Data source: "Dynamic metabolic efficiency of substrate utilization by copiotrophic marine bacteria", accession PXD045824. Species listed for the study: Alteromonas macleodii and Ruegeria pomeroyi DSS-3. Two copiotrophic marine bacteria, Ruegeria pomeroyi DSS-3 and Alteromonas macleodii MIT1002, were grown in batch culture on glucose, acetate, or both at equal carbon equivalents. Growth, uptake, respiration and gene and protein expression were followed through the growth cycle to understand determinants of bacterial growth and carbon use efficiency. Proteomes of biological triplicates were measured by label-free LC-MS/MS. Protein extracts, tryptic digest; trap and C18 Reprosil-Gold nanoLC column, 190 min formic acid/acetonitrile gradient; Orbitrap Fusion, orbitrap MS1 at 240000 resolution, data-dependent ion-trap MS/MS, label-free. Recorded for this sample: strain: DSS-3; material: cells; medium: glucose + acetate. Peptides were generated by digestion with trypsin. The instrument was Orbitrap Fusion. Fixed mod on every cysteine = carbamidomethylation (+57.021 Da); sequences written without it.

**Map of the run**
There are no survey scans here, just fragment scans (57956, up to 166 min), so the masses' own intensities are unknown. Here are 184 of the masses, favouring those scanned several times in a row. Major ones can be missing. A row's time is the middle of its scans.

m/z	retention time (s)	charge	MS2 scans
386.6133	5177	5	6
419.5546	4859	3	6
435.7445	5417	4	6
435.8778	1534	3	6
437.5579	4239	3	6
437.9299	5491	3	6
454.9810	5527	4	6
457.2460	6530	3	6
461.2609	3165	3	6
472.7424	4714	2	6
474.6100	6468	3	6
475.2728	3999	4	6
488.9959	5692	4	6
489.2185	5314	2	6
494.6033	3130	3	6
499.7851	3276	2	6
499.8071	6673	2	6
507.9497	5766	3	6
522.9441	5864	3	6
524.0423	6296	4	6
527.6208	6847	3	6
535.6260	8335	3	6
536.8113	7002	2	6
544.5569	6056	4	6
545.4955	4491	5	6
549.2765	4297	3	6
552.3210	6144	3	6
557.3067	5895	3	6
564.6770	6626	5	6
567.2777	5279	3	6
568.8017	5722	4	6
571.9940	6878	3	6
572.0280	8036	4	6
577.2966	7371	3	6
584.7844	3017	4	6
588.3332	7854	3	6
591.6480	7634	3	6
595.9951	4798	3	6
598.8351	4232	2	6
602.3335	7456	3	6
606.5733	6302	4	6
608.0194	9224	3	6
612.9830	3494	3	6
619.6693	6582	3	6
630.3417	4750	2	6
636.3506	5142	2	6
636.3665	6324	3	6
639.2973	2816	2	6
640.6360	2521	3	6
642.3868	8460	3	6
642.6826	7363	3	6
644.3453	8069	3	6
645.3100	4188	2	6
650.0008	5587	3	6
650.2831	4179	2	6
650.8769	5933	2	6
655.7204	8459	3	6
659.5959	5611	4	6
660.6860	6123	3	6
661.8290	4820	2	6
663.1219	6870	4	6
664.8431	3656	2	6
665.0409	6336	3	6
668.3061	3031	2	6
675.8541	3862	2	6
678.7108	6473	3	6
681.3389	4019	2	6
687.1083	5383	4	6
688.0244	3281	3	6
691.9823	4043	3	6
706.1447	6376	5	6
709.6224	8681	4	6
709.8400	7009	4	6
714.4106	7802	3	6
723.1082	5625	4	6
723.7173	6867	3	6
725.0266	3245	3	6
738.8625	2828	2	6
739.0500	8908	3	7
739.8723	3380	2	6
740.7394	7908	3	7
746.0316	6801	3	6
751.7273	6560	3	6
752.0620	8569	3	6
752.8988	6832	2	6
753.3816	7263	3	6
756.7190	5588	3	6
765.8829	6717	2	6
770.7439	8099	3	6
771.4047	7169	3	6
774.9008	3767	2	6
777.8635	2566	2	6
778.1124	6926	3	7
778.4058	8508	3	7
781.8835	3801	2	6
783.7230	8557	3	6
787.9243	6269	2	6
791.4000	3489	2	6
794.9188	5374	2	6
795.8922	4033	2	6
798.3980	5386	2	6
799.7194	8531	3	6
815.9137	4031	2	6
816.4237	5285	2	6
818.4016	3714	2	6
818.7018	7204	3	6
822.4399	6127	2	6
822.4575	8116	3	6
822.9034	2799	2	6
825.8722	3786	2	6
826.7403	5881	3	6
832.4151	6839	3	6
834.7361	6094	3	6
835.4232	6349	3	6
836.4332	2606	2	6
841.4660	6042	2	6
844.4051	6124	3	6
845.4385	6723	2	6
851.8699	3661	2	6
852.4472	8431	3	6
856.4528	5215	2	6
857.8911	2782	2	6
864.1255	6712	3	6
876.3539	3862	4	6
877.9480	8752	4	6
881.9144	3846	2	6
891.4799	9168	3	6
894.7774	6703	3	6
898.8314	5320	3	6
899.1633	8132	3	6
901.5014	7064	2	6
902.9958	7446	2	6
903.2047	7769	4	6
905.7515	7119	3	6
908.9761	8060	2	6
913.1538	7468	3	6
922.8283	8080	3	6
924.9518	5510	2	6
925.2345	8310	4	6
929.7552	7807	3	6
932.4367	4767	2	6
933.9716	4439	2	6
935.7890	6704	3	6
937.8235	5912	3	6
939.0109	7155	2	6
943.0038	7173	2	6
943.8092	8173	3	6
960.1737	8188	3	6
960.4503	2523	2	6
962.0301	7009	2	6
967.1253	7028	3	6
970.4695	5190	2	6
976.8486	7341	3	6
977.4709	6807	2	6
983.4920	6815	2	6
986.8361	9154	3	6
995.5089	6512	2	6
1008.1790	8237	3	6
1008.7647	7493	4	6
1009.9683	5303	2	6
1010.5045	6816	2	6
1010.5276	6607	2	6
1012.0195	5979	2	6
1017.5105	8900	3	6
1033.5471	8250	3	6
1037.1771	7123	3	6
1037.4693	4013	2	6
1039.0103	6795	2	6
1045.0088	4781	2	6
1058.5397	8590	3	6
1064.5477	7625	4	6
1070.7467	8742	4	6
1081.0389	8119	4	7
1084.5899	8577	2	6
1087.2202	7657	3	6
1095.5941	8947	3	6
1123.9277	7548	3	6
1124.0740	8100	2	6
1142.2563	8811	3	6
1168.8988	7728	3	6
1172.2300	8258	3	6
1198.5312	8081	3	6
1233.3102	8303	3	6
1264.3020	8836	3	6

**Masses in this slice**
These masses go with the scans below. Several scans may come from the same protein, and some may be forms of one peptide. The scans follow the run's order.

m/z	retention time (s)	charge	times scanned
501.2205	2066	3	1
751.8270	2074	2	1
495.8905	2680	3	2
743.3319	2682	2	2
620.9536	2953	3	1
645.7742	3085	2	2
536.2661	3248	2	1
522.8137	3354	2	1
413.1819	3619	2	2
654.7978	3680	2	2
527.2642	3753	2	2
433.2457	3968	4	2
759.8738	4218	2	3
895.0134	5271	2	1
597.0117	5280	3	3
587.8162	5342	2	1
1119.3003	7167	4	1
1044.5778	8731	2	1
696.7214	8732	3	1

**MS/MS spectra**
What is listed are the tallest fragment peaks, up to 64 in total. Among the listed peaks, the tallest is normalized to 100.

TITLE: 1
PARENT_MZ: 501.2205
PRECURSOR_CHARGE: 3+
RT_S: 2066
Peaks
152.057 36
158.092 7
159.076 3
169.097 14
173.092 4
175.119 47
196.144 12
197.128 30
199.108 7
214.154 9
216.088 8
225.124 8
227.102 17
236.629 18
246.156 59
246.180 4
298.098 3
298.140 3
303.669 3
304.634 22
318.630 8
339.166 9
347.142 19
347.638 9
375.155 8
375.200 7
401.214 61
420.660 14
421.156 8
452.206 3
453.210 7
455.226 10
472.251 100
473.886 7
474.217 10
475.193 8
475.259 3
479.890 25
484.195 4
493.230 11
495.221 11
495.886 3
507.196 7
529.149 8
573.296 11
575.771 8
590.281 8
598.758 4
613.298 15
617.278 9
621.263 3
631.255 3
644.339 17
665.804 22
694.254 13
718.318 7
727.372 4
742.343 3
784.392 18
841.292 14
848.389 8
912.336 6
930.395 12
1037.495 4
Peak labels:
| m/z | ion |
|---|---|
| 158.092 | y_1-NH3 |
| 173.092 | int(AT) |
| 175.119 | y_1 |
| 199.108 | int(TP) |
| 214.154 | a_2 |
| 225.124 | b_2-NH3 |
| 227.102 | int(PE) |
| 236.629 | y_4 2+ |
| 246.156 | y_2 |
| 298.098 | int(CH) |
| 298.140 | int(PEA) |
| 318.630 | b_5-H2O 2+ |
| 339.166 | b_3-H2O |
| 347.142 | b_6-H2O 2+ |
| 347.638 | b_6-NH3 2+ |
| 375.200 | y_3 |
| 420.660 | b_7-H2O 2+ |
| 421.156 | b_7-NH3 2+ |
| 455.226 | y_4-NH3 |
| 472.251 | y_4 |
| 479.890 | precursor-CH4SO 3+ |
| 493.230 | y_9 2+ |
| 495.221 | precursor-H2O 3+ |
| 507.196 | b_9-NH3 2+ |
| 573.296 | y_5 |
| 644.339 | y_6 |
| 694.254 | b_6-NH3 |
| 727.372 | y_7-CH4SO |
| 784.392 | y_8-CH4SO |
| 841.292 | b_7-NH3 |
| 848.389 | y_8 |
| 912.336 | b_8-NH3 |
Candidates:
- QLDCHGM[Oxidation]ATPEAR - 99%
From: Glucose-6-phosphate 1-dehydrogenase (zwf-2, Q5LP19)

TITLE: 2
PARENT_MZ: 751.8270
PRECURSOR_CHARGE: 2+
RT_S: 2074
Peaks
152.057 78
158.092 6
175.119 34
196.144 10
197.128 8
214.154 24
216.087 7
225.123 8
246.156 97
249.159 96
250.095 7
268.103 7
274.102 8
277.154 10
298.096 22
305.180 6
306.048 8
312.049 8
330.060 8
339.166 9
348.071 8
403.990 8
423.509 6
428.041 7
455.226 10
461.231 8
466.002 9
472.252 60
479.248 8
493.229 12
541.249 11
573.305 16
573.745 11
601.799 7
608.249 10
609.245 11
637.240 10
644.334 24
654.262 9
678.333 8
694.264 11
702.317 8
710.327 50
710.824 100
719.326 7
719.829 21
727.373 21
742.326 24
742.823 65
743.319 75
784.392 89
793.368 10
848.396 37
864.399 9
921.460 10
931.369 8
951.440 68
Peak labels:
| m/z | ion |
|---|---|
| 158.092 | y_1-NH3 |
| 175.119 | y_1 |
| 214.154 | a_2 |
| 225.123 | b_2-NH3 |
| 246.156 | y_2 |
| 339.166 | b_3-H2O |
| 455.226 | y_4-NH3 |
| 461.231 | y_9-CH4SO 2+ |
| 472.252 | y_4 |
| 493.229 | y_9 2+ |
| 573.305 | y_5 |
| 637.240 | b_5-NH3 |
| 644.334 | y_6 |
| 654.262 | b_5 |
| 694.264 | b_6-NH3 |
| 719.326 | precursor-CH4SO 2+ |
| 719.829 | precursor-CH4SO 2+ M+1 |
| 727.373 | y_7-CH4SO |
| 742.326 | precursor-H2O 2+ |
| 742.823 | precursor-NH3 2+ |
| 743.319 | precursor-NH3 2+ M+1 |
| 784.392 | y_8-CH4SO |
| 848.396 | y_8 |
Candidates:
- QLDCHGM[Oxidation]ATPEAR at M+1 - 98%
From: Glucose-6-phosphate 1-dehydrogenase (zwf-2, Q5LP19)

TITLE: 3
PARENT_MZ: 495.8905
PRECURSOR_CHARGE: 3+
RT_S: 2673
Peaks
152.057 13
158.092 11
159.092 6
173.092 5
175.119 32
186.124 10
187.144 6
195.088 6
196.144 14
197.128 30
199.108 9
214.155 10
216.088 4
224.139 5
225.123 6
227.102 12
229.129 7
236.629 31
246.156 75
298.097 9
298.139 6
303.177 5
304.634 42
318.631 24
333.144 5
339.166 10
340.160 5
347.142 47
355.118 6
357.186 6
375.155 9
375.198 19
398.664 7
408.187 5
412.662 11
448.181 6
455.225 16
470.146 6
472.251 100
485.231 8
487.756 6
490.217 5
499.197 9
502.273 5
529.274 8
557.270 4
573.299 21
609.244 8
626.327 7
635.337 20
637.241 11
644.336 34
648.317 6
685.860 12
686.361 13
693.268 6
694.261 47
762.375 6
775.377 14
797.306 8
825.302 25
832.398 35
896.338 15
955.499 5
Against scan 1, the neutral mass is about 15.99 Da lighter. Recurring here: scan 1's y_1, y_2, y_3, y_4, y_4 2+, y_5 and y_6. Shifted by that mass, divided by the ion's charge: scan 1's y_8 to 832.398, y_9 2+ to 485.231.
Peak labels:
| m/z | ion |
|---|---|
| 158.092 | y_1-NH3 |
| 173.092 | int(AT) |
| 175.119 | y_1 |
| 195.088 | int(HG) |
| 199.108 | int(TP) |
| 214.155 | a_2 |
| 224.139 | b_2-H2O |
| 225.123 | b_2-NH3 |
| 227.102 | int(PE) |
| 229.129 | y_2-NH3 |
| 236.629 | y_4 2+ |
| 246.156 | y_2 |
| 298.097 | int(CH) |
| 298.139 | int(PEA) |
| 318.631 | b_5-H2O 2+ |
| 339.166 | b_3-H2O |
| 347.142 | b_6-H2O 2+ |
| 355.118 | int(CHG) |
| 357.186 | y_3-H2O |
| 375.198 | y_3 |
| 408.187 | y_8-NH3 2+ |
| 412.662 | b_7-H2O 2+ |
| 448.181 | b_8-H2O 2+ |
| 455.225 | y_4-NH3 |
| 470.146 | int(DCHG) |
| 472.251 | y_4 |
| 485.231 | y_9 2+ |
| 490.217 | precursor-NH3 3+ |
| 499.197 | b_4-H2O |
| 573.299 | y_5 |
| 626.327 | y_6-H2O |
| 637.241 | b_5-NH3 |
| 644.336 | y_6 |
| 694.261 | b_6-NH3 |
| 775.377 | y_7 |
| 825.302 | b_7-NH3 |
| 832.398 | y_8 |
| 896.338 | b_8-NH3 |
Candidates:
- QLDCHGMATPEAR - 99%
From: Glucose-6-phosphate 1-dehydrogenase (zwf-2, Q5LP19)

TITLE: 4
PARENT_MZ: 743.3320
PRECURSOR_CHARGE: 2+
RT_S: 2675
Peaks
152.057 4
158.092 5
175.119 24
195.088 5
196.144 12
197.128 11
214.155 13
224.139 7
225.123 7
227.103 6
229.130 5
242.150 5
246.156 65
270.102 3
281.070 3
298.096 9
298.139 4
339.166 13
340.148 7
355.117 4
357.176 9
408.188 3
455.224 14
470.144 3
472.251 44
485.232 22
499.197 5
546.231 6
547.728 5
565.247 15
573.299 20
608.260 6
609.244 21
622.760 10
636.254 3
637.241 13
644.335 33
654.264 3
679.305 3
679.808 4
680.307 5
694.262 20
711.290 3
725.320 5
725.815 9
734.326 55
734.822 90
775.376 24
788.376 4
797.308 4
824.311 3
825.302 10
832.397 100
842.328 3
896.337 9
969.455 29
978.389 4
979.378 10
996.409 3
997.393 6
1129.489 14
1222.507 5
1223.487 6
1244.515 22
Same neutral mass as scan 3, at another charge and at about the same time. The peaks in common include scan 3's y_1, y_2, y_4, y_5, y_6, y_7, y_8 and y_9 2+.
Peak labels:
| m/z | ion |
|---|---|
| 158.092 | y_1-NH3 |
| 175.119 | y_1 |
| 195.088 | int(HG) |
| 214.155 | a_2 |
| 224.139 | b_2-H2O |
| 225.123 | b_2-NH3 |
| 227.103 | int(PE) |
| 229.130 | y_2-NH3 |
| 242.150 | b_2 |
| 246.156 | y_2 |
| 270.102 | int(CH-CO) |
| 298.096 | int(CH) |
| 298.139 | int(PEA) |
| 339.166 | b_3-H2O |
| 340.148 | b_3-NH3 |
| 355.117 | int(CHG) |
| 357.176 | b_3 |
| 408.188 | y_8-NH3 2+ |
| 455.224 | y_4-NH3 |
| 470.144 | int(DCHG) |
| 472.251 | y_4 |
| 485.232 | y_9 2+ |
| 499.197 | b_4-H2O |
| 547.728 | b_10-NH3 2+ |
| 565.247 | y_10 2+ |
| 573.299 | y_5 |
| 622.760 | y_11 2+ |
| 636.254 | b_5-H2O |
| 637.241 | b_5-NH3 |
| 644.335 | y_6 |
| 654.264 | b_5 |
| 679.305 | y_12 2+ |
| 679.808 | y_12 2+ M+1 |
| 680.307 | y_12 2+ M+2 |
| 694.262 | b_6-NH3 |
| 711.290 | b_6 |
| 734.326 | precursor-H2O 2+ |
| 734.822 | precursor-NH3 2+ |
| 775.376 | y_7 |
| 824.311 | b_7-H2O |
| 825.302 | b_7-NH3 |
| 832.397 | y_8 |
| 842.328 | b_7 |
| 896.337 | b_8-NH3 |
| 969.455 | y_9 |
| 996.409 | b_9-H2O |
| 997.393 | b_9-NH3 |
| 1129.489 | y_10 |
| 1222.507 | b_11-H2O |
| 1223.487 | b_11-NH3 |
| 1244.515 | y_11 |
Candidates:
- QLDCHGMATPEAR - 99%
From: Glucose-6-phosphate 1-dehydrogenase (zwf-2, Q5LP19)

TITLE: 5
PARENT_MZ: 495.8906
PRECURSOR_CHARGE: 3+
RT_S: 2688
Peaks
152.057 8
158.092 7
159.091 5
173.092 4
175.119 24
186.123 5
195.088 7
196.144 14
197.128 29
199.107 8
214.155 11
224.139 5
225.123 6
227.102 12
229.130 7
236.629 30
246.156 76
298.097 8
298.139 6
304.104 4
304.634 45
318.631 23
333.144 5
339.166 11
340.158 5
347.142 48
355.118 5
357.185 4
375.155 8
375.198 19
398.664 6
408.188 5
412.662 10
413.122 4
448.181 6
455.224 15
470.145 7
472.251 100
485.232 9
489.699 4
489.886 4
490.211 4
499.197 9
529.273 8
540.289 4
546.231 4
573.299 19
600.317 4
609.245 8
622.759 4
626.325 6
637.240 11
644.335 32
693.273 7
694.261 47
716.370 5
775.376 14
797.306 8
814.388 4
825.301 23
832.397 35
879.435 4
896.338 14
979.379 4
The same precursor as scan 3 and at about the same time. The peaks in common include scan 3's y_3, y_4, y_4 2+, y_5, y_6, y_7, y_8 and y_9 2+.
Peak labels:
| m/z | ion |
|---|---|
| 158.092 | y_1-NH3 |
| 173.092 | int(AT) |
| 175.119 | y_1 |
| 195.088 | int(HG) |
| 199.107 | int(TP) |
| 214.155 | a_2 |
| 224.139 | b_2-H2O |
| 225.123 | b_2-NH3 |
| 227.102 | int(PE) |
| 229.130 | y_2-NH3 |
| 236.629 | y_4 2+ |
| 246.156 | y_2 |
| 298.097 | int(CH) |
| 298.139 | int(PEA) |
| 318.631 | b_5-H2O 2+ |
| 339.166 | b_3-H2O |
| 347.142 | b_6-H2O 2+ |
| 355.118 | int(CHG) |
| 357.185 | y_3-H2O |
| 375.198 | y_3 |
| 408.188 | y_8-NH3 2+ |
| 412.662 | b_7-H2O 2+ |
| 413.122 | int(DCH) |
| 448.181 | b_8-H2O 2+ |
| 455.224 | y_4-NH3 |
| 470.145 | int(DCHG) |
| 472.251 | y_4 |
| 485.232 | y_9 2+ |
| 489.886 | precursor-H2O 3+ |
| 490.211 | precursor-NH3 3+ |
| 499.197 | b_4-H2O |
| 573.299 | y_5 |
| 622.759 | y_11 2+ |
| 626.325 | y_6-H2O |
| 637.240 | b_5-NH3 |
| 644.335 | y_6 |
| 693.273 | b_6-H2O |
| 694.261 | b_6-NH3 |
| 775.376 | y_7 |
| 814.388 | y_8-H2O |
| 825.301 | b_7-NH3 |
| 832.397 | y_8 |
| 896.338 | b_8-NH3 |
Candidates:
- QLDCHGMATPEAR - 99%
From: Glucose-6-phosphate 1-dehydrogenase (zwf-2, Q5LP19)

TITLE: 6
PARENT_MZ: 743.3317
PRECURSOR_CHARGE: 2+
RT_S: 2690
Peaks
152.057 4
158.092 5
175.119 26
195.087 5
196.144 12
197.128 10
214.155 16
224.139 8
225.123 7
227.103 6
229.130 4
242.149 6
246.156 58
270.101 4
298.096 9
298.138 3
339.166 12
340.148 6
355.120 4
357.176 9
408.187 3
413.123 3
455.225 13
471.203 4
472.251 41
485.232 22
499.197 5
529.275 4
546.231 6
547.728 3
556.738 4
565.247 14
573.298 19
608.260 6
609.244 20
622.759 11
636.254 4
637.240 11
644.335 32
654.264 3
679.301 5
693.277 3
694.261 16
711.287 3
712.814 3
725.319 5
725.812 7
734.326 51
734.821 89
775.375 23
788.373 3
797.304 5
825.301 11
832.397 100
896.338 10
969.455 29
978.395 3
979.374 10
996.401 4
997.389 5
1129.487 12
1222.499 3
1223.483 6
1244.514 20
Same precursor as scan 4 and at about the same time. Recurring here: that scan's y_8, y_9, y_9 2+, y_10, y_10 2+, y_11, y_11 2+ and y_12 2+.
Peak labels:
| m/z | ion |
|---|---|
| 158.092 | y_1-NH3 |
| 175.119 | y_1 |
| 195.087 | int(HG) |
| 214.155 | a_2 |
| 224.139 | b_2-H2O |
| 225.123 | b_2-NH3 |
| 227.103 | int(PE) |
| 229.130 | y_2-NH3 |
| 242.149 | b_2 |
| 246.156 | y_2 |
| 270.101 | int(CH-CO) |
| 298.096 | int(CH) |
| 298.138 | int(PEA) |
| 339.166 | b_3-H2O |
| 340.148 | b_3-NH3 |
| 355.120 | int(CHG) |
| 357.176 | b_3 |
| 408.187 | y_8-NH3 2+ |
| 413.123 | int(DCH) |
| 455.225 | y_4-NH3 |
| 472.251 | y_4 |
| 485.232 | y_9 2+ |
| 499.197 | b_4-H2O |
| 547.728 | b_10-NH3 2+ |
| 556.738 | y_10-NH3 2+ |
| 565.247 | y_10 2+ |
| 573.298 | y_5 |
| 622.759 | y_11 2+ |
| 636.254 | b_5-H2O |
| 637.240 | b_5-NH3 |
| 644.335 | y_6 |
| 654.264 | b_5 |
| 679.301 | y_12 2+ |
| 693.277 | b_6-H2O |
| 694.261 | b_6-NH3 |
| 711.287 | b_6 |
| 734.326 | precursor-H2O 2+ |
| 734.821 | precursor-NH3 2+ |
| 775.375 | y_7 |
| 825.301 | b_7-NH3 |
| 832.397 | y_8 |
| 896.338 | b_8-NH3 |
| 969.455 | y_9 |
| 996.401 | b_9-H2O |
| 997.389 | b_9-NH3 |
| 1129.487 | y_10 |
| 1222.499 | b_11-H2O |
| 1223.483 | b_11-NH3 |
| 1244.514 | y_11 |
Candidates:
- QLDCHGMATPEAR - 99%
From: Glucose-6-phosphate 1-dehydrogenase (zwf-2, Q5LP19)

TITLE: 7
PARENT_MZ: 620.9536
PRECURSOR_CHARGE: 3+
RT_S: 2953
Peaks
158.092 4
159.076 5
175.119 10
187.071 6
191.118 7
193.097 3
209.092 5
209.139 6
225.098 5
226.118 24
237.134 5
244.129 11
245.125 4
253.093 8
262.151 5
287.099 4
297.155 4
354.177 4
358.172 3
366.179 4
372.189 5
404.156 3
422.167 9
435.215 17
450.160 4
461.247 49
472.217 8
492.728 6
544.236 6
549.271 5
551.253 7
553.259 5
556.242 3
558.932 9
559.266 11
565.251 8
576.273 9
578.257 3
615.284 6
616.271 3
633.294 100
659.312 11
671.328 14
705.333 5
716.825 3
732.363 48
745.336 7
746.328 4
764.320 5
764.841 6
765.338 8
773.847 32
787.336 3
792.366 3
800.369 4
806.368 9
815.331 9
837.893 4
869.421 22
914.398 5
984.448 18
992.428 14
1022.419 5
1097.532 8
Peak labels:
| m/z | ion |
|---|---|
| 158.092 | y_1-NH3 |
| 159.076 | a_2 |
| 175.119 | y_1 |
| 187.071 | b_2 |
| 209.139 | int(HV-CO) |
| 225.098 | int(DH-CO) |
| 237.134 | int(HV) |
| 244.129 | int(DK) |
| 245.125 | y_2-NH3 |
| 253.093 | int(DH) |
| 262.151 | y_2 |
| 287.099 | int(GGDG) |
| 297.155 | b_3-H2O |
| 354.177 | b_4-H2O |
| 358.172 | y_7-NH3 2+ |
| 366.179 | int(LDH) |
| 372.189 | b_4 |
| 435.215 | y_8 2+ |
| 461.247 | y_4 |
| 492.728 | y_9 2+ |
| 544.236 | b_6 |
| 549.271 | y_10 2+ |
| 556.242 | b_11-H2O 2+ |
| 558.932 | y_16 3+ |
| 559.266 | y_16 3+ M+1 |
| 565.251 | b_11 2+ |
| 576.273 | y_5 |
| 615.284 | precursor-NH3 3+ |
| 616.271 | y_6-NH3 |
| 633.294 | y_6 |
| 659.312 | y_12 2+ |
| 716.825 | y_13 2+ |
| 732.363 | y_7 |
| 745.336 | y_14 2+ |
| 764.320 | b_8 |
| 764.841 | y_15-H2O 2+ |
| 765.338 | y_15-NH3 2+ |
| 773.847 | y_15 2+ |
| 837.893 | y_16 2+ |
| 869.421 | y_8 |
| 984.448 | y_9 |
| 992.428 | b_10 |
| 1097.532 | y_10 |
Candidates:
- ADKGGDGYLDHVGDAQSR - 99%
From: Glucose-6-phosphate 1-dehydrogenase (zwf-2, Q5LP19)

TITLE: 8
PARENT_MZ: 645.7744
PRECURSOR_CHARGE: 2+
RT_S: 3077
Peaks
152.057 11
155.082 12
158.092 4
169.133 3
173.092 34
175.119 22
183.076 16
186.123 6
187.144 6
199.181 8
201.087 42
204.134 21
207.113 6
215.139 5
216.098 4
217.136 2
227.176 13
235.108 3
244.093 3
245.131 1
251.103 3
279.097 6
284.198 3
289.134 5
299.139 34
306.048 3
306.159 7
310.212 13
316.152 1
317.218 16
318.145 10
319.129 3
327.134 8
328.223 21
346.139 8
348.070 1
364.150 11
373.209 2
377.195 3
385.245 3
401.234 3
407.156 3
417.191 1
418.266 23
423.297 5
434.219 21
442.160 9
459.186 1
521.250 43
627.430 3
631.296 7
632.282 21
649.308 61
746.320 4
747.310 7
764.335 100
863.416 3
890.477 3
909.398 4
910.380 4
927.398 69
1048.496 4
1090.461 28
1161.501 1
Peak labels:
| m/z | ion |
|---|---|
| 158.092 | y_1-NH3 |
| 173.092 | a_2 |
| 175.119 | y_1 |
| 183.076 | b_2-H2O |
| 201.087 | b_2 |
| 207.113 | int(AY-CO) |
| 216.098 | int(QS) |
| 235.108 | int(AY) |
| 244.093 | int(DQ) |
| 251.103 | int(YD-CO) |
| 279.097 | int(YD) |
| 289.134 | y_2-NH3 |
| 299.139 | int(YY-CO) |
| 306.159 | y_2 |
| 316.152 | y_6-H2O 2+ |
| 327.134 | int(YY) |
| 346.139 | b_3-H2O |
| 364.150 | b_3 |
| 377.195 | y_3 |
| 407.156 | int(YDQ) |
| 417.191 | y_4-NH3 |
| 434.219 | y_4 |
| 442.160 | int(YYD) |
| 521.250 | y_5 |
| 631.296 | y_6-H2O |
| 632.282 | y_6-NH3 |
| 649.308 | y_6 |
| 746.320 | y_7-H2O |
| 747.310 | y_7-NH3 |
| 764.335 | y_7 |
| 910.380 | y_8-NH3 |
| 927.398 | y_8 |
| 1090.461 | y_9 |
| 1161.501 | y_10 |
Candidates:
- EAYYDQSGAMR - 99%
From: Glucose-6-phosphate 1-dehydrogenase (zwf-2, Q5LP19)

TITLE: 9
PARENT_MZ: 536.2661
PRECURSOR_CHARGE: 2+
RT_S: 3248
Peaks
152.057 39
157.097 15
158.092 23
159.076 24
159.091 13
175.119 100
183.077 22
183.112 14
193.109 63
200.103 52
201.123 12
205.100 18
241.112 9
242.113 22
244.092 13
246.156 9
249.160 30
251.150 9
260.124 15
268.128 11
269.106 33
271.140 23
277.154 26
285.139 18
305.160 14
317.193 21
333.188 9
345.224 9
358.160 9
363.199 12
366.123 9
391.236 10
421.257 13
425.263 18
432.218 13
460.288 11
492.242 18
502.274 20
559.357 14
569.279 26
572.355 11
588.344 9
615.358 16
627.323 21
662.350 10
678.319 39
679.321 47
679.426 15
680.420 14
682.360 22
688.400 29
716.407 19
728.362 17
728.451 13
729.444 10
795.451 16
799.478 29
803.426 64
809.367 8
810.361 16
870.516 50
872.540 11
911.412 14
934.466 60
Peak labels:
| m/z | ion |
|---|---|
| 158.092 | y_1-NH3 |
| 175.119 | y_1 |
| 241.112 | a_2 |
| 246.156 | y_2 |
| 269.106 | b_2 |
| 333.188 | y_3 |
| 358.160 | int(DEL) |
| 366.123 | b_3-H2O |
| 559.357 | y_5 |
| 688.400 | y_6 |
| 803.426 | y_7 |
| 934.466 | y_8 |
Candidates:
- HMDELLSAR - 99%
From: Transcriptional regulator, TetR family (SPO1736, Q5LSN1)
Another precursor seems to contribute: SATMWESTR, charge 2, m/z 534.74; its peaks: b_2 159.076, b_3 260.124, y_3 363.199, y_4 492.242, y_5 678.319

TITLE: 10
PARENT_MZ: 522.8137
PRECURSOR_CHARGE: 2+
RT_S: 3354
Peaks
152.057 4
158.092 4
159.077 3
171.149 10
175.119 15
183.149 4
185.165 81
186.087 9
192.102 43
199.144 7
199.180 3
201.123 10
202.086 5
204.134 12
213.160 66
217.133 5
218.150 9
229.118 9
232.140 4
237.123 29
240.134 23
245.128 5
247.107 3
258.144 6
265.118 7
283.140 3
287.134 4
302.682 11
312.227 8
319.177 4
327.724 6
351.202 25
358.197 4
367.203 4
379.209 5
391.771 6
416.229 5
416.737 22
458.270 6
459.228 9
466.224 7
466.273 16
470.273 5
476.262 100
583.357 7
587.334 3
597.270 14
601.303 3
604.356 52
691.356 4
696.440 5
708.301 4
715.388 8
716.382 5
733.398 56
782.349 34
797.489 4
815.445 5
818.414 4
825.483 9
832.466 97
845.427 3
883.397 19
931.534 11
Peak labels:
| m/z | ion |
|---|---|
| 158.092 | y_1-NH3 |
| 171.149 | int(VV-CO) |
| 175.119 | y_1 |
| 185.165 | a_2 |
| 199.144 | int(VV) |
| 201.123 | int(VE-CO) |
| 213.160 | b_2 |
| 217.133 | int(PF-CO) |
| 229.118 | int(VE) |
| 232.140 | y_2 |
| 240.134 | int(EK-H2O) |
| 245.128 | int(PF) |
| 258.144 | int(EK) |
| 302.682 | y_5 2+ |
| 312.227 | b_3 |
| 358.197 | y_6-H2O 2+ |
| 367.203 | y_6 2+ |
| 379.209 | y_3 |
| 416.737 | y_7 2+ |
| 466.273 | y_8 2+ |
| 476.262 | y_4 |
| 587.334 | y_5-NH3 |
| 604.356 | y_5 |
| 715.388 | y_6-H2O |
| 733.398 | y_6 |
| 815.445 | y_7-NH3 |
| 832.466 | y_7 |
| 931.534 | y_8 |
Candidates:
- IVVEKPFGR - 99%
From: Glucose-6-phosphate 1-dehydrogenase (zwf-2, Q5LP19)
Another precursor seems to contribute: YTGQMDFGK, charge 2, m/z 523.73; its peaks: y_2 204.134, b_2 265.118, y_3 351.202, y_5 597.270, y_7 782.349, y_8 883.397

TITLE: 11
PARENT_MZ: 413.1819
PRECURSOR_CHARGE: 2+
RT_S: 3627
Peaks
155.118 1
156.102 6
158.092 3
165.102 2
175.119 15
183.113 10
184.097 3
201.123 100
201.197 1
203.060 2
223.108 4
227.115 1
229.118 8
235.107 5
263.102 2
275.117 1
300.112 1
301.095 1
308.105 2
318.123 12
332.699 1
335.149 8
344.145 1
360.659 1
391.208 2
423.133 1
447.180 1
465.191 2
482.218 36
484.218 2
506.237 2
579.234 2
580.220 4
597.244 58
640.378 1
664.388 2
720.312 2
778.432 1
Peak labels:
| m/z | ion |
|---|---|
| 158.092 | y_1-NH3 |
| 175.119 | y_1 |
| 506.237 | y_4 |
Candidates:
- FGDAEMR - 85%
From: TRAP transporter small permease protein (SPO1464, Q5LTF0)

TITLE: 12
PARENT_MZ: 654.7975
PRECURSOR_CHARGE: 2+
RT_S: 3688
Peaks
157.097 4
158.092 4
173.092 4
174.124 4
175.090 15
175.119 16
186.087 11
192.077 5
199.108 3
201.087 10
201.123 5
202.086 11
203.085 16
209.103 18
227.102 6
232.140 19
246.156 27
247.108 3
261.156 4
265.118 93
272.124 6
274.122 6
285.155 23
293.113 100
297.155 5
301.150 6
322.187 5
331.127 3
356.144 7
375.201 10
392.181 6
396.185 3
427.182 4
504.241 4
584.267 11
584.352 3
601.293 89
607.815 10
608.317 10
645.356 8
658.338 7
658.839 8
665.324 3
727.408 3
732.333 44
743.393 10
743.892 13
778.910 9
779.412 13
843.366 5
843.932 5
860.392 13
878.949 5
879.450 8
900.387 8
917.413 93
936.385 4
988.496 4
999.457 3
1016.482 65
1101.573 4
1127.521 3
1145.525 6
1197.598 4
Peak labels:
| m/z | ion |
|---|---|
| 157.097 | int(VG) |
| 158.092 | y_1-NH3 |
| 173.092 | int(EA-CO) |
| 175.119 | y_1 |
| 186.087 | int(GQ) |
| 199.108 | int(PE-CO) |
| 201.087 | int(EA) |
| 227.102 | int(PE) |
| 246.156 | y_2 |
| 265.118 | a_2 |
| 285.155 | int(VGQ) |
| 293.113 | b_2 |
| 301.150 | y_5 2+ |
| 356.144 | int(PEE) |
| 375.201 | y_3 |
| 392.181 | b_3 |
| 427.182 | int(PEEA) |
| 504.241 | y_4 |
| 584.267 | y_5-NH3 |
| 601.293 | y_5 |
| 732.333 | y_6 |
| 843.366 | y_7-NH3 |
| 860.392 | y_7 |
| 900.387 | y_8-NH3 |
| 917.413 | y_8 |
| 999.457 | y_9-NH3 |
| 1016.482 | y_9 |
| 1127.521 | y_10-H2O |
| 1145.525 | y_10 |
Candidates:
- YEVGQMPEEAR - 99%
From: Glucose-6-phosphate 1-dehydrogenase (zwf-2, Q5LP19)

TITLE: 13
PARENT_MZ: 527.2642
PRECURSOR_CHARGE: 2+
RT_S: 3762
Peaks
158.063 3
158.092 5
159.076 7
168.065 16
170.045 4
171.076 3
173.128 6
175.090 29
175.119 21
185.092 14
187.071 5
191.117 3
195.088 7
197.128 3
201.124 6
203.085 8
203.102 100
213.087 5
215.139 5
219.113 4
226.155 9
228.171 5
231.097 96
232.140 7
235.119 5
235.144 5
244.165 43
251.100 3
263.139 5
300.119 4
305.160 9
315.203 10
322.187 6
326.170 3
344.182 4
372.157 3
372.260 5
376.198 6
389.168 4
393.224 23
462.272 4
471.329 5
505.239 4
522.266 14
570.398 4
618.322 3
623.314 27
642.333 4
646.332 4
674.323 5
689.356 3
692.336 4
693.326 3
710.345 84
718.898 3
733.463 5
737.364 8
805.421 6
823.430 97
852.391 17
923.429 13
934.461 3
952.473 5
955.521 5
Peak labels:
| m/z | ion |
|---|---|
| 158.092 | y_1-NH3 |
| 173.128 | int(LS-CO) |
| 175.119 | y_1 |
| 191.117 | int(AF-CO) |
| 201.124 | int(LS) |
| 203.102 | a_2 |
| 213.087 | b_2-H2O |
| 219.113 | int(AF) |
| 231.097 | b_2 |
| 305.160 | y_2-NH3 |
| 322.187 | y_2 |
| 326.170 | b_3-H2O |
| 344.182 | b_3 |
| 376.198 | y_3-NH3 |
| 389.168 | int(STEA) |
| 393.224 | y_3 |
| 505.239 | y_4-NH3 |
| 522.266 | y_4 |
| 623.314 | y_5 |
| 692.336 | y_6-H2O |
| 693.326 | y_6-NH3 |
| 710.345 | y_6 |
| 805.421 | y_7-H2O |
| 823.430 | y_7 |
| 934.461 | y_8-H2O |
| 952.473 | y_8 |
Candidates:
- TELSTEAFR - 99%
From: Glucose-6-phosphate 1-dehydrogenase (zwf-2, Q5LP19)

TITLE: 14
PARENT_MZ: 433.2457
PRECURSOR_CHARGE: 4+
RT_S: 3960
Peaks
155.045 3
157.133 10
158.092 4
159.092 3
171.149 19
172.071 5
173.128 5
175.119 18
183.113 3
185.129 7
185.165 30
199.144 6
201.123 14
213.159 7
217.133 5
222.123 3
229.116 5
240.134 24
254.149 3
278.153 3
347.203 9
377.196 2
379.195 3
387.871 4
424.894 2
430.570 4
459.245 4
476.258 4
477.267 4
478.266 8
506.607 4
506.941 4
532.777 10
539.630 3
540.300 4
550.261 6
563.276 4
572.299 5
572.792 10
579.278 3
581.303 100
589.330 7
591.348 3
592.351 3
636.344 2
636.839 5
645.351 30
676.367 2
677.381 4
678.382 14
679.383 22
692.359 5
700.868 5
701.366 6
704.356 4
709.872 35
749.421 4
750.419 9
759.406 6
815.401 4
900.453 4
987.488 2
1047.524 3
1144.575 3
Against scan 10, the neutral mass is about 685.34 Da heavier. The peaks in common include scan 10's b_2 and y_1. Moved by the same mass, divided by the ion's charge: that scan's y_5 2+ to 645.351 (y_11 2+ here), y_6 2+ to 709.872 (y_12 2+ here), y_7 2+ to 759.406 (y_13 2+ here).
Peak labels:
| m/z | ion |
|---|---|
| 158.092 | y_1-NH3 |
| 171.149 | int(VV-CO) |
| 175.119 | y_1 |
| 185.165 | a_2 |
| 199.144 | int(VV) |
| 201.123 | int(VE-CO) |
| 213.159 | b_2 |
| 229.116 | int(VE) |
| 347.203 | y_3 |
| 387.871 | y_10 3+ |
| 430.570 | y_11 3+ |
| 459.245 | y_8 2+ |
| 506.607 | y_13 3+ |
| 506.941 | y_13 3+ M+1 |
| 532.777 | y_9 2+ |
| 539.630 | y_14 3+ |
| 572.299 | y_5-NH3 |
| 572.792 | y_10-NH3 2+ |
| 581.303 | y_10 2+ |
| 589.330 | y_5 |
| 636.344 | y_11-H2O 2+ |
| 636.839 | y_11-NH3 2+ |
| 645.351 | y_11 2+ |
| 700.868 | y_12-H2O 2+ |
| 701.366 | y_12-H2O 2+ M+1 |
| 704.356 | y_6 |
| 709.872 | y_12 2+ |
| 759.406 | y_13 2+ |
| 900.453 | y_8-NH3 |
| 1047.524 | y_9-NH3 |
| 1144.575 | y_10-NH3 |
Candidates:
- IVVEKPFGRDLETAR - 99%
From: Glucose-6-phosphate 1-dehydrogenase (zwf-2, Q5LP19)

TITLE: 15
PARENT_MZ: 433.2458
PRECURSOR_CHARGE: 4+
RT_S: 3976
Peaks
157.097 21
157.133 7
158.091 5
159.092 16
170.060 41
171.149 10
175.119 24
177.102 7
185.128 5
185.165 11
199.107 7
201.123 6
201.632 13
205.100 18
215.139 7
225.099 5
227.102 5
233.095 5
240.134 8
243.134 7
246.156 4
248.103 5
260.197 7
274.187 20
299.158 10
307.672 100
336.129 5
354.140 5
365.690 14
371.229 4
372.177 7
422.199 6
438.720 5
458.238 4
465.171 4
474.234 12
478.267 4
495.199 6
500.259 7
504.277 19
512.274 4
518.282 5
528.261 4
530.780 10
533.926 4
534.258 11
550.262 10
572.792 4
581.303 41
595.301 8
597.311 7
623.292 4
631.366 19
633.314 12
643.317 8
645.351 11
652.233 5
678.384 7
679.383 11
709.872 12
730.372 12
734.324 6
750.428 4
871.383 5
The same precursor as scan 14 and at about the same time. Shared peaks include that scan's y_1, y_10 2+, y_11 2+ and y_12 2+.
Peak labels:
| m/z | ion |
|---|---|
| 158.091 | y_1-NH3 |
| 175.119 | y_1 |
| 185.165 | a_2 |
| 246.156 | y_2 |
| 458.238 | y_4-H2O |
| 572.792 | y_10-NH3 2+ |
| 581.303 | y_10 2+ |
| 645.351 | y_11 2+ |
| 709.872 | y_12 2+ |
Candidates:
- IVVEKPFGRDLETAR - 90%
From: Glucose-6-phosphate 1-dehydrogenase (zwf-2, Q5LP19)

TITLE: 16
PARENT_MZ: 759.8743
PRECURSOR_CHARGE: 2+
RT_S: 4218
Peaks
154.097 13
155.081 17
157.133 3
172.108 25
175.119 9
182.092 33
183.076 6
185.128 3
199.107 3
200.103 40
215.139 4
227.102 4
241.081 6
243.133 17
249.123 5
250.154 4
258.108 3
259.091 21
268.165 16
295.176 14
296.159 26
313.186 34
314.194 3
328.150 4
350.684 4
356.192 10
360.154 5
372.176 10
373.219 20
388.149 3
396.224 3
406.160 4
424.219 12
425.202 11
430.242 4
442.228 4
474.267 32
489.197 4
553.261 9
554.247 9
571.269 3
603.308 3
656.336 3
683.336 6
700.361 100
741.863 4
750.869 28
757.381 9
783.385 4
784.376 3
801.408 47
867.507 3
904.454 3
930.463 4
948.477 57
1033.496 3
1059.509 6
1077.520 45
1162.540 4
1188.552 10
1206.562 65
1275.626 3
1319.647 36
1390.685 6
Peak labels:
| m/z | ion |
|---|---|
| 157.133 | int(AI-CO) |
| 172.108 | a_2 |
| 175.119 | y_1 |
| 182.092 | b_2-H2O |
| 183.076 | b_2-NH3 |
| 185.128 | int(AI) |
| 199.107 | int(TP) |
| 200.103 | b_2 |
| 215.139 | int(IE-CO) |
| 227.102 | int(PE) |
| 241.081 | int(EE-H2O) |
| 243.133 | int(IE) |
| 249.123 | int(FT) |
| 259.091 | int(EE) |
| 295.176 | b_3-H2O |
| 296.159 | b_3-NH3 |
| 313.186 | b_3 |
| 328.150 | int(TPE) |
| 350.684 | y_6 2+ |
| 356.192 | y_3-NH3 |
| 372.176 | int(IEE) |
| 373.219 | y_3 |
| 388.149 | int(EEF-H2O) |
| 406.160 | int(EEF) |
| 424.219 | b_4-H2O |
| 425.202 | b_4-NH3 |
| 442.228 | b_4 |
| 474.267 | y_4 |
| 553.261 | b_5-H2O |
| 554.247 | b_5-NH3 |
| 571.269 | b_5 |
| 603.308 | y_5 |
| 683.336 | y_6-NH3 |
| 700.361 | y_6 |
| 750.869 | precursor-H2O 2+ |
| 784.376 | y_7-NH3 |
| 801.408 | y_7 |
| 930.463 | y_8-H2O |
| 948.477 | y_8 |
| 1059.509 | y_9-H2O |
| 1077.520 | y_9 |
| 1188.552 | y_10-H2O |
| 1206.562 | y_10 |
| 1319.647 | y_11 |
| 1390.685 | y_12 |
Candidates:
- QAIEEFTPETPTR - 99%
From: Glucose-6-phosphate 1-dehydrogenase (zwf-2, Q5LP19)

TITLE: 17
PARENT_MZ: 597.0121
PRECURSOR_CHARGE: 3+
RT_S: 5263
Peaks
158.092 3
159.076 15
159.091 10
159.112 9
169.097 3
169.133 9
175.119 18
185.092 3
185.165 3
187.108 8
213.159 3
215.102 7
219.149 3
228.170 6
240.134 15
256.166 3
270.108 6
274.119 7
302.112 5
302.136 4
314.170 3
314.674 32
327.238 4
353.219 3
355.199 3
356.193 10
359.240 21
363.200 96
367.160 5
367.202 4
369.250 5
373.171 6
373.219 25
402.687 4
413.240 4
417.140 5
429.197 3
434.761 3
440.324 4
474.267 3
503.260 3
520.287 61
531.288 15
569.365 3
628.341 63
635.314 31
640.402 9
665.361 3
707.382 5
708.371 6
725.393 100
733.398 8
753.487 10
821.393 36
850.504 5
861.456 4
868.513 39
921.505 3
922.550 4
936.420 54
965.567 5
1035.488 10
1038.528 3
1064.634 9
Peak labels:
| m/z | ion |
|---|---|
| 158.092 | y_1-NH3 |
| 175.119 | y_1 |
| 185.165 | int(VI-CO) |
| 213.159 | int(VI) |
| 228.170 | b_2 |
| 270.108 | int(PGD) |
| 314.170 | int(IEA) |
| 314.674 | y_6 2+ |
| 327.238 | b_3 |
| 359.240 | y_3 |
| 363.200 | y_7 2+ |
| 367.160 | int(PPGD) |
| 413.240 | int(VIEA) |
| 429.197 | int(EALD) |
| 434.761 | b_8 2+ |
| 440.324 | b_4 |
| 474.267 | y_4 |
| 531.288 | y_5 |
| 569.365 | b_5 |
| 628.341 | y_6 |
| 640.402 | b_6 |
| 707.382 | y_7-H2O |
| 708.371 | y_7-NH3 |
| 725.393 | y_7 |
| 753.487 | b_7 |
| 850.504 | b_8-H2O |
| 868.513 | b_8 |
| 965.567 | b_9 |
| 1064.634 | b_10 |
Candidates:
- VKVIEALDPVPPGDIAR - 99%
From: Glucose-6-phosphate 1-dehydrogenase (zwf-2, Q5LP19)
Another precursor seems to contribute: ASVDWDFPTR, charge 2, m/z 597.28; its peaks: b_2 159.076, b_4 373.171, y_3 373.219, y_4 520.287, y_5 635.314, y_6 821.393, y_7 936.420, y_8 1035.488

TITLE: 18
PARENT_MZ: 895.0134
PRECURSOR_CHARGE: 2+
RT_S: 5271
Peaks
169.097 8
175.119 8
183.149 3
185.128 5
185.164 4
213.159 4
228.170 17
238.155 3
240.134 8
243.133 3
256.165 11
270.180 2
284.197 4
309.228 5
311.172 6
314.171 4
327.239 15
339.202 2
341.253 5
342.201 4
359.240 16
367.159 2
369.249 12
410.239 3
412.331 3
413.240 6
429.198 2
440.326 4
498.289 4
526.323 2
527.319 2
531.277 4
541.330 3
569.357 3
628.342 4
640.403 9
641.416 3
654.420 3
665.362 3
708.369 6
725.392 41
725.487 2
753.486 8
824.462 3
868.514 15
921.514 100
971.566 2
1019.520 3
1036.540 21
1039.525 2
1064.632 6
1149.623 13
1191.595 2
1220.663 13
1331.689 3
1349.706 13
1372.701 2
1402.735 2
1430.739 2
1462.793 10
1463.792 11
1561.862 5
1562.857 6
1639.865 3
Same neutral mass as scan 17, in a different charge state and at about the same time. Recurring here: that scan's b_6, b_7, b_8, b_10, y_1, y_3, y_6 and y_7.
Peak labels:
| m/z | ion |
|---|---|
| 175.119 | y_1 |
| 185.128 | int(AL) |
| 185.164 | int(VI-CO) |
| 213.159 | int(VI) |
| 228.170 | b_2 |
| 243.133 | int(IE) |
| 309.228 | b_3-H2O |
| 314.171 | int(IEA) |
| 327.239 | b_3 |
| 341.253 | int(KVI) |
| 342.201 | int(VIE) |
| 359.240 | y_3 |
| 367.159 | int(PPGD) |
| 412.331 | a_4 |
| 413.240 | int(VIEA) |
| 429.198 | int(EALD) |
| 440.326 | b_4 |
| 628.342 | y_6 |
| 640.403 | b_6 |
| 708.369 | y_7-NH3 |
| 725.392 | y_7 |
| 725.487 | a_7 |
| 753.486 | b_7 |
| 824.462 | y_8 |
| 868.514 | b_8 |
| 921.514 | y_9 |
| 1019.520 | y_10-NH3 |
| 1036.540 | y_10 |
| 1064.632 | b_10 |
| 1149.623 | y_11 |
| 1220.663 | y_12 |
| 1331.689 | y_13-H2O |
| 1349.706 | y_13 |
| 1462.793 | y_14 |
| 1463.792 | y_14 M+1 |
| 1561.862 | y_15 |
| 1562.857 | y_15 M+1 |
Candidates:
- VKVIEALDPVPPGDIAR - 99%
From: Glucose-6-phosphate 1-dehydrogenase (zwf-2, Q5LP19)

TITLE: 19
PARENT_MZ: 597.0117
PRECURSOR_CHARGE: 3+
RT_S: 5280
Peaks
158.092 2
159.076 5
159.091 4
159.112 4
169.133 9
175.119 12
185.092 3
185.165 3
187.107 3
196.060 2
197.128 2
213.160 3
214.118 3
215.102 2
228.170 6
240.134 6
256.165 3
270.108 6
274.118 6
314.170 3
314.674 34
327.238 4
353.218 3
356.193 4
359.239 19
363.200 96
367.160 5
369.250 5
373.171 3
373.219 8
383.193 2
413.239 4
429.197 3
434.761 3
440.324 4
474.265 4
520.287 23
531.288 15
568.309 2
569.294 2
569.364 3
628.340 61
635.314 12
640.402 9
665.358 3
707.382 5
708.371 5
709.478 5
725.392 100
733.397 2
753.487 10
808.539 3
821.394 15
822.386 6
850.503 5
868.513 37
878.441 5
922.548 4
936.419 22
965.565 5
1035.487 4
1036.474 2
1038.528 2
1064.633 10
Same neutral mass as scan 18, in a different charge state and at about the same time. Shared peaks include that scan's b_6, b_7, b_8, b_10, y_1, y_3, y_6 and y_7.
Peak labels:
| m/z | ion |
|---|---|
| 158.092 | y_1-NH3 |
| 169.133 | int(PV-CO) |
| 175.119 | y_1 |
| 185.165 | int(VI-CO) |
| 197.128 | int(PV) |
| 213.160 | int(VI) |
| 228.170 | b_2 |
| 270.108 | int(PGD) |
| 314.170 | int(IEA) |
| 314.674 | y_6 2+ |
| 327.238 | b_3 |
| 359.239 | y_3 |
| 363.200 | y_7 2+ |
| 367.160 | int(PPGD) |
| 383.193 | int(PGDI) |
| 413.239 | int(VIEA) |
| 429.197 | int(EALD) |
| 434.761 | b_8 2+ |
| 440.324 | b_4 |
| 474.265 | y_4 |
| 531.288 | y_5 |
| 569.364 | b_5 |
| 628.340 | y_6 |
| 640.402 | b_6 |
| 707.382 | y_7-H2O |
| 708.371 | y_7-NH3 |
| 725.392 | y_7 |
| 753.487 | b_7 |
| 850.503 | b_8-H2O |
| 868.513 | b_8 |
| 965.565 | b_9 |
| 1064.633 | b_10 |
Candidates:
- VKVIEALDPVPPGDIAR - 99%
From: Glucose-6-phosphate 1-dehydrogenase (zwf-2, Q5LP19)
Another precursor seems to contribute: ASVDWDFPTR, charge 2, m/z 597.28; its peaks: b_2 159.076, b_4 373.171, y_3 373.219, y_4 520.287, y_5 635.314, y_6 821.394, y_7 936.419, y_8 1035.487

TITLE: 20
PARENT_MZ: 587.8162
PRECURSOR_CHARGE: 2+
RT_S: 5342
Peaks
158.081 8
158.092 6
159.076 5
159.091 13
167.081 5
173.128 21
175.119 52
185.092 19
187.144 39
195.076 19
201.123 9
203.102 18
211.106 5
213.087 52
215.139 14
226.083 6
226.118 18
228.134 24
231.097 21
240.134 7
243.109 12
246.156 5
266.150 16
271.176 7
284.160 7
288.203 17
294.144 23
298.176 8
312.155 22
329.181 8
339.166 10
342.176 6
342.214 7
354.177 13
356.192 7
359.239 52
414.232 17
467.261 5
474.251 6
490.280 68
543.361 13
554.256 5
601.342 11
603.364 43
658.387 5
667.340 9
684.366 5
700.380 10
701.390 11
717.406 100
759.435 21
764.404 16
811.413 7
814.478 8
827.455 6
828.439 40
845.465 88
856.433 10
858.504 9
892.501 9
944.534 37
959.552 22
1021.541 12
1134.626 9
Peak labels:
| m/z | ion |
|---|---|
| 158.092 | y_1-NH3 |
| 173.128 | int(TV-CO) |
| 175.119 | y_1 |
| 201.123 | int(TV) |
| 203.102 | a_2 |
| 213.087 | b_2-H2O |
| 228.134 | int(VQ) |
| 231.097 | b_2 |
| 243.109 | int(QN) |
| 271.176 | y_2-NH3 |
| 288.203 | y_2 |
| 312.155 | b_3-H2O |
| 329.181 | int(TVQ) |
| 342.176 | int(VQN) |
| 342.214 | y_3-NH3 |
| 356.192 | int(QNL) |
| 359.239 | y_3 |
| 490.280 | y_4 |
| 554.256 | b_5-H2O |
| 603.364 | y_5 |
| 667.340 | b_6-H2O |
| 700.380 | y_6-NH3 |
| 717.406 | y_6 |
| 828.439 | y_7-NH3 |
| 845.465 | y_7 |
| 944.534 | y_8 |
Candidates:
- ETVQNLMALR - 99%
From: Glucose-6-phosphate 1-dehydrogenase (zwf-2, Q5LP19)
Another precursor seems to contribute: GTPQQIIEKYNQLAR, charge 3, m/z 586.99; its peaks: b_2 159.076, y_2 246.156, y_5 601.342, y_6 764.404, y_7 892.501, y_8 1021.541, y_9 1134.626

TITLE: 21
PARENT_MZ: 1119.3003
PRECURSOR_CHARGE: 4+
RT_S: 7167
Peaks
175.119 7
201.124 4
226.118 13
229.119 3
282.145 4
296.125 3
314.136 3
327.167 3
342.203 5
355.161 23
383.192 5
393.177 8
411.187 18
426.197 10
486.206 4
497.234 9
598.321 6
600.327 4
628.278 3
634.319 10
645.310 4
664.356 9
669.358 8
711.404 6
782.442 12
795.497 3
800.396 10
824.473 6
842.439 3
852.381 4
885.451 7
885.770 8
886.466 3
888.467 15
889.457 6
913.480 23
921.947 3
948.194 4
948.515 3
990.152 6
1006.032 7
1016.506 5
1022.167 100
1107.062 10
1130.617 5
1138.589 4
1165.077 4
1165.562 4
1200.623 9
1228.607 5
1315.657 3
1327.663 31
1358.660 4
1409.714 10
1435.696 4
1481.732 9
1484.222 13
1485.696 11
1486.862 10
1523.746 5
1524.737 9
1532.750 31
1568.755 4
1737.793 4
Peak labels: -
Candidates: no peptide assigned

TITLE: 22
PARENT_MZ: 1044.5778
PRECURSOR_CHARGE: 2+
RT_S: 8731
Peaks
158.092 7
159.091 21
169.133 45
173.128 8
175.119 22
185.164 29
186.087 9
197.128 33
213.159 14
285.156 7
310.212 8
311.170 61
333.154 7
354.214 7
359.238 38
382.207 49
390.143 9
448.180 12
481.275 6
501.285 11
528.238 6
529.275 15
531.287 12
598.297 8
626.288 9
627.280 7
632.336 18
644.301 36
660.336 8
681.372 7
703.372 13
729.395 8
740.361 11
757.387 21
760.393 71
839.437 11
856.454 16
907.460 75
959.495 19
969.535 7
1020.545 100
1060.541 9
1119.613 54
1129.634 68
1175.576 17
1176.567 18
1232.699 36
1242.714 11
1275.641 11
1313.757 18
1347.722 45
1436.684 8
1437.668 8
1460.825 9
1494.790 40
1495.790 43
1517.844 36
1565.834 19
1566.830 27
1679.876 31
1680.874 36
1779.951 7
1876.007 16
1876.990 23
Peak labels:
| m/z | ion |
|---|---|
| 158.092 | y_1-NH3 |
| 169.133 | int(PV-CO) |
| 175.119 | y_1 |
| 185.164 | a_2 |
| 186.087 | int(NA) |
| 197.128 | int(PV) |
| 213.159 | b_2 |
| 285.156 | int(VNA) |
| 310.212 | b_3 |
| 311.170 | int(PVN) |
| 333.154 | int(NAF) |
| 359.238 | y_3 |
| 382.207 | int(PVNA) |
| 448.180 | int(NAFD) |
| 529.275 | int(PVNAF) |
| 531.287 | y_5 |
| 632.336 | y_6 |
| 644.301 | int(PVNAFD) |
| 703.372 | y_7 |
| 760.393 | y_8 |
| 856.454 | b_8 |
| 907.460 | y_9 |
| 969.535 | b_9 |
| 1020.545 | y_10 |
| 1119.613 | y_11 |
| 1232.699 | y_12 |
| 1347.722 | y_13 |
| 1494.790 | y_14 |
| 1495.790 | y_14 M+1 |
| 1565.834 | y_15 |
| 1566.830 | y_15 M+1 |
| 1679.876 | y_16 |
| 1680.874 | y_16 M+1 |
| 1876.007 | y_18 |
Candidates:
- VIPVNAFDLVLFGATGDLAR - 99%
From: Glucose-6-phosphate 1-dehydrogenase (zwf-2, Q5LP19)

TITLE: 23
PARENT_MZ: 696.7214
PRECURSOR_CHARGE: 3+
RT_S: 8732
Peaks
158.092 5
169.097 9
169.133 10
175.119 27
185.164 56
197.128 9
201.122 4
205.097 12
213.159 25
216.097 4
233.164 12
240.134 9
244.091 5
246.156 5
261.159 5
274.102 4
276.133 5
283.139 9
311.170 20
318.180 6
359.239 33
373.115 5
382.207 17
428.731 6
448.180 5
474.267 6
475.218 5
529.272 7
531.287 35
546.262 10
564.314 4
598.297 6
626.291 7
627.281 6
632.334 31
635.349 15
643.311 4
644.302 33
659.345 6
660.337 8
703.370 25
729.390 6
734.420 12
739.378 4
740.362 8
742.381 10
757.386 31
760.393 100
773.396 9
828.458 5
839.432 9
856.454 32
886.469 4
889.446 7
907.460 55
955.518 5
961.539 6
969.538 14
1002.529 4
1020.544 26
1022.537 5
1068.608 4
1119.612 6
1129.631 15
The same neutral mass as scan 22, at another charge and at about the same time. The peaks in common include that scan's y_3, y_5, y_6, y_7, y_8, y_9, y_10 and y_11.
Peak labels:
| m/z | ion |
|---|---|
| 158.092 | y_1-NH3 |
| 169.133 | int(PV-CO) |
| 175.119 | y_1 |
| 185.164 | a_2 |
| 197.128 | int(PV) |
| 205.097 | int(FG) |
| 213.159 | b_2 |
| 233.164 | int(LF-CO) |
| 246.156 | y_2 |
| 261.159 | int(LF) |
| 274.102 | int(TGD) |
| 276.133 | int(FGA) |
| 311.170 | int(PVN) |
| 318.180 | int(LFG) |
| 359.239 | y_3 |
| 382.207 | int(PVNA) |
| 448.180 | int(NAFD) |
| 474.267 | y_4 |
| 529.272 | int(PVNAF) |
| 531.287 | y_5 |
| 632.334 | y_6 |
| 644.302 | int(PVNAFD) |
| 703.370 | y_7 |
| 742.381 | y_8-H2O |
| 760.393 | y_8 |
| 828.458 | a_8 |
| 839.432 | b_8-NH3 |
| 856.454 | b_8 |
| 889.446 | y_9-H2O |
| 907.460 | y_9 |
| 969.538 | b_9 |
| 1002.529 | y_10-H2O |
| 1020.544 | y_10 |
| 1068.608 | b_10 |
| 1119.612 | y_11 |
Candidates:
- VIPVNAFDLVLFGATGDLAR - 99%
From: Glucose-6-phosphate 1-dehydrogenase (zwf-2, Q5LP19)
Another precursor seems to contribute: SGGSNGIGFAIPANLVAEFLR, charge 3, m/z 697.37; its peaks: y_4 564.314, y_5 635.349, y_6 734.420, y_8 961.539, y_10 1129.631

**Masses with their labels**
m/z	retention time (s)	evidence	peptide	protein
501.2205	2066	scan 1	QLDCHGM[Oxidation]ATPEAR	zwf-2
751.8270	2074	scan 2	QLDCHGM[Oxidation]ATPEAR at M+1	zwf-2
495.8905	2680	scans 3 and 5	QLDCHGMATPEAR	zwf-2
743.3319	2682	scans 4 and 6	QLDCHGMATPEAR	zwf-2
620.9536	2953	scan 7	ADKGGDGYLDHVGDAQSR	zwf-2
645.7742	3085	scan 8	EAYYDQSGAMR	zwf-2
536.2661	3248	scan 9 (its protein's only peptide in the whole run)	HMDELLSAR	Transcriptional regulator, TetR family (Q5LSN1) (rests on one peptide)
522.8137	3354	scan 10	IVVEKPFGR	zwf-2
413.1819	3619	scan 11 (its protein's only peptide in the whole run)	FGDAEMR	TRAP transporter small permease protein (Q5LTF0) (rests on one peptide)
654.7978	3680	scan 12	YEVGQMPEEAR	zwf-2
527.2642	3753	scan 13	TELSTEAFR	zwf-2
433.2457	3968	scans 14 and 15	IVVEKPFGRDLETAR	zwf-2
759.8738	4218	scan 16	QAIEEFTPETPTR	zwf-2
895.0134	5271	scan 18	VKVIEALDPVPPGDIAR	zwf-2
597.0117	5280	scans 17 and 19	VKVIEALDPVPPGDIAR	zwf-2
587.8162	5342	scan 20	ETVQNLMALR	zwf-2
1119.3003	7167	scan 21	unknown	-
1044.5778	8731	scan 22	VIPVNAFDLVLFGATGDLAR	zwf-2
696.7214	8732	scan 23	VIPVNAFDLVLFGATGDLAR	zwf-2

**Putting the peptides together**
- Scans 1, 2, 3, 4, 5, 6, 7, 8, 10, 12, 13, 14, 15, 16, 17, 18, 19, 20, 22 and 23: 11 peptides of Glucose-6-phosphate 1-dehydrogenase (zwf-2, Q5LP19). These scans cover residues 5-24, 35-45, 52-60, 65-77, 131-158, 183-192, 224-234, 266-282 and 287-304 of its 483 residues.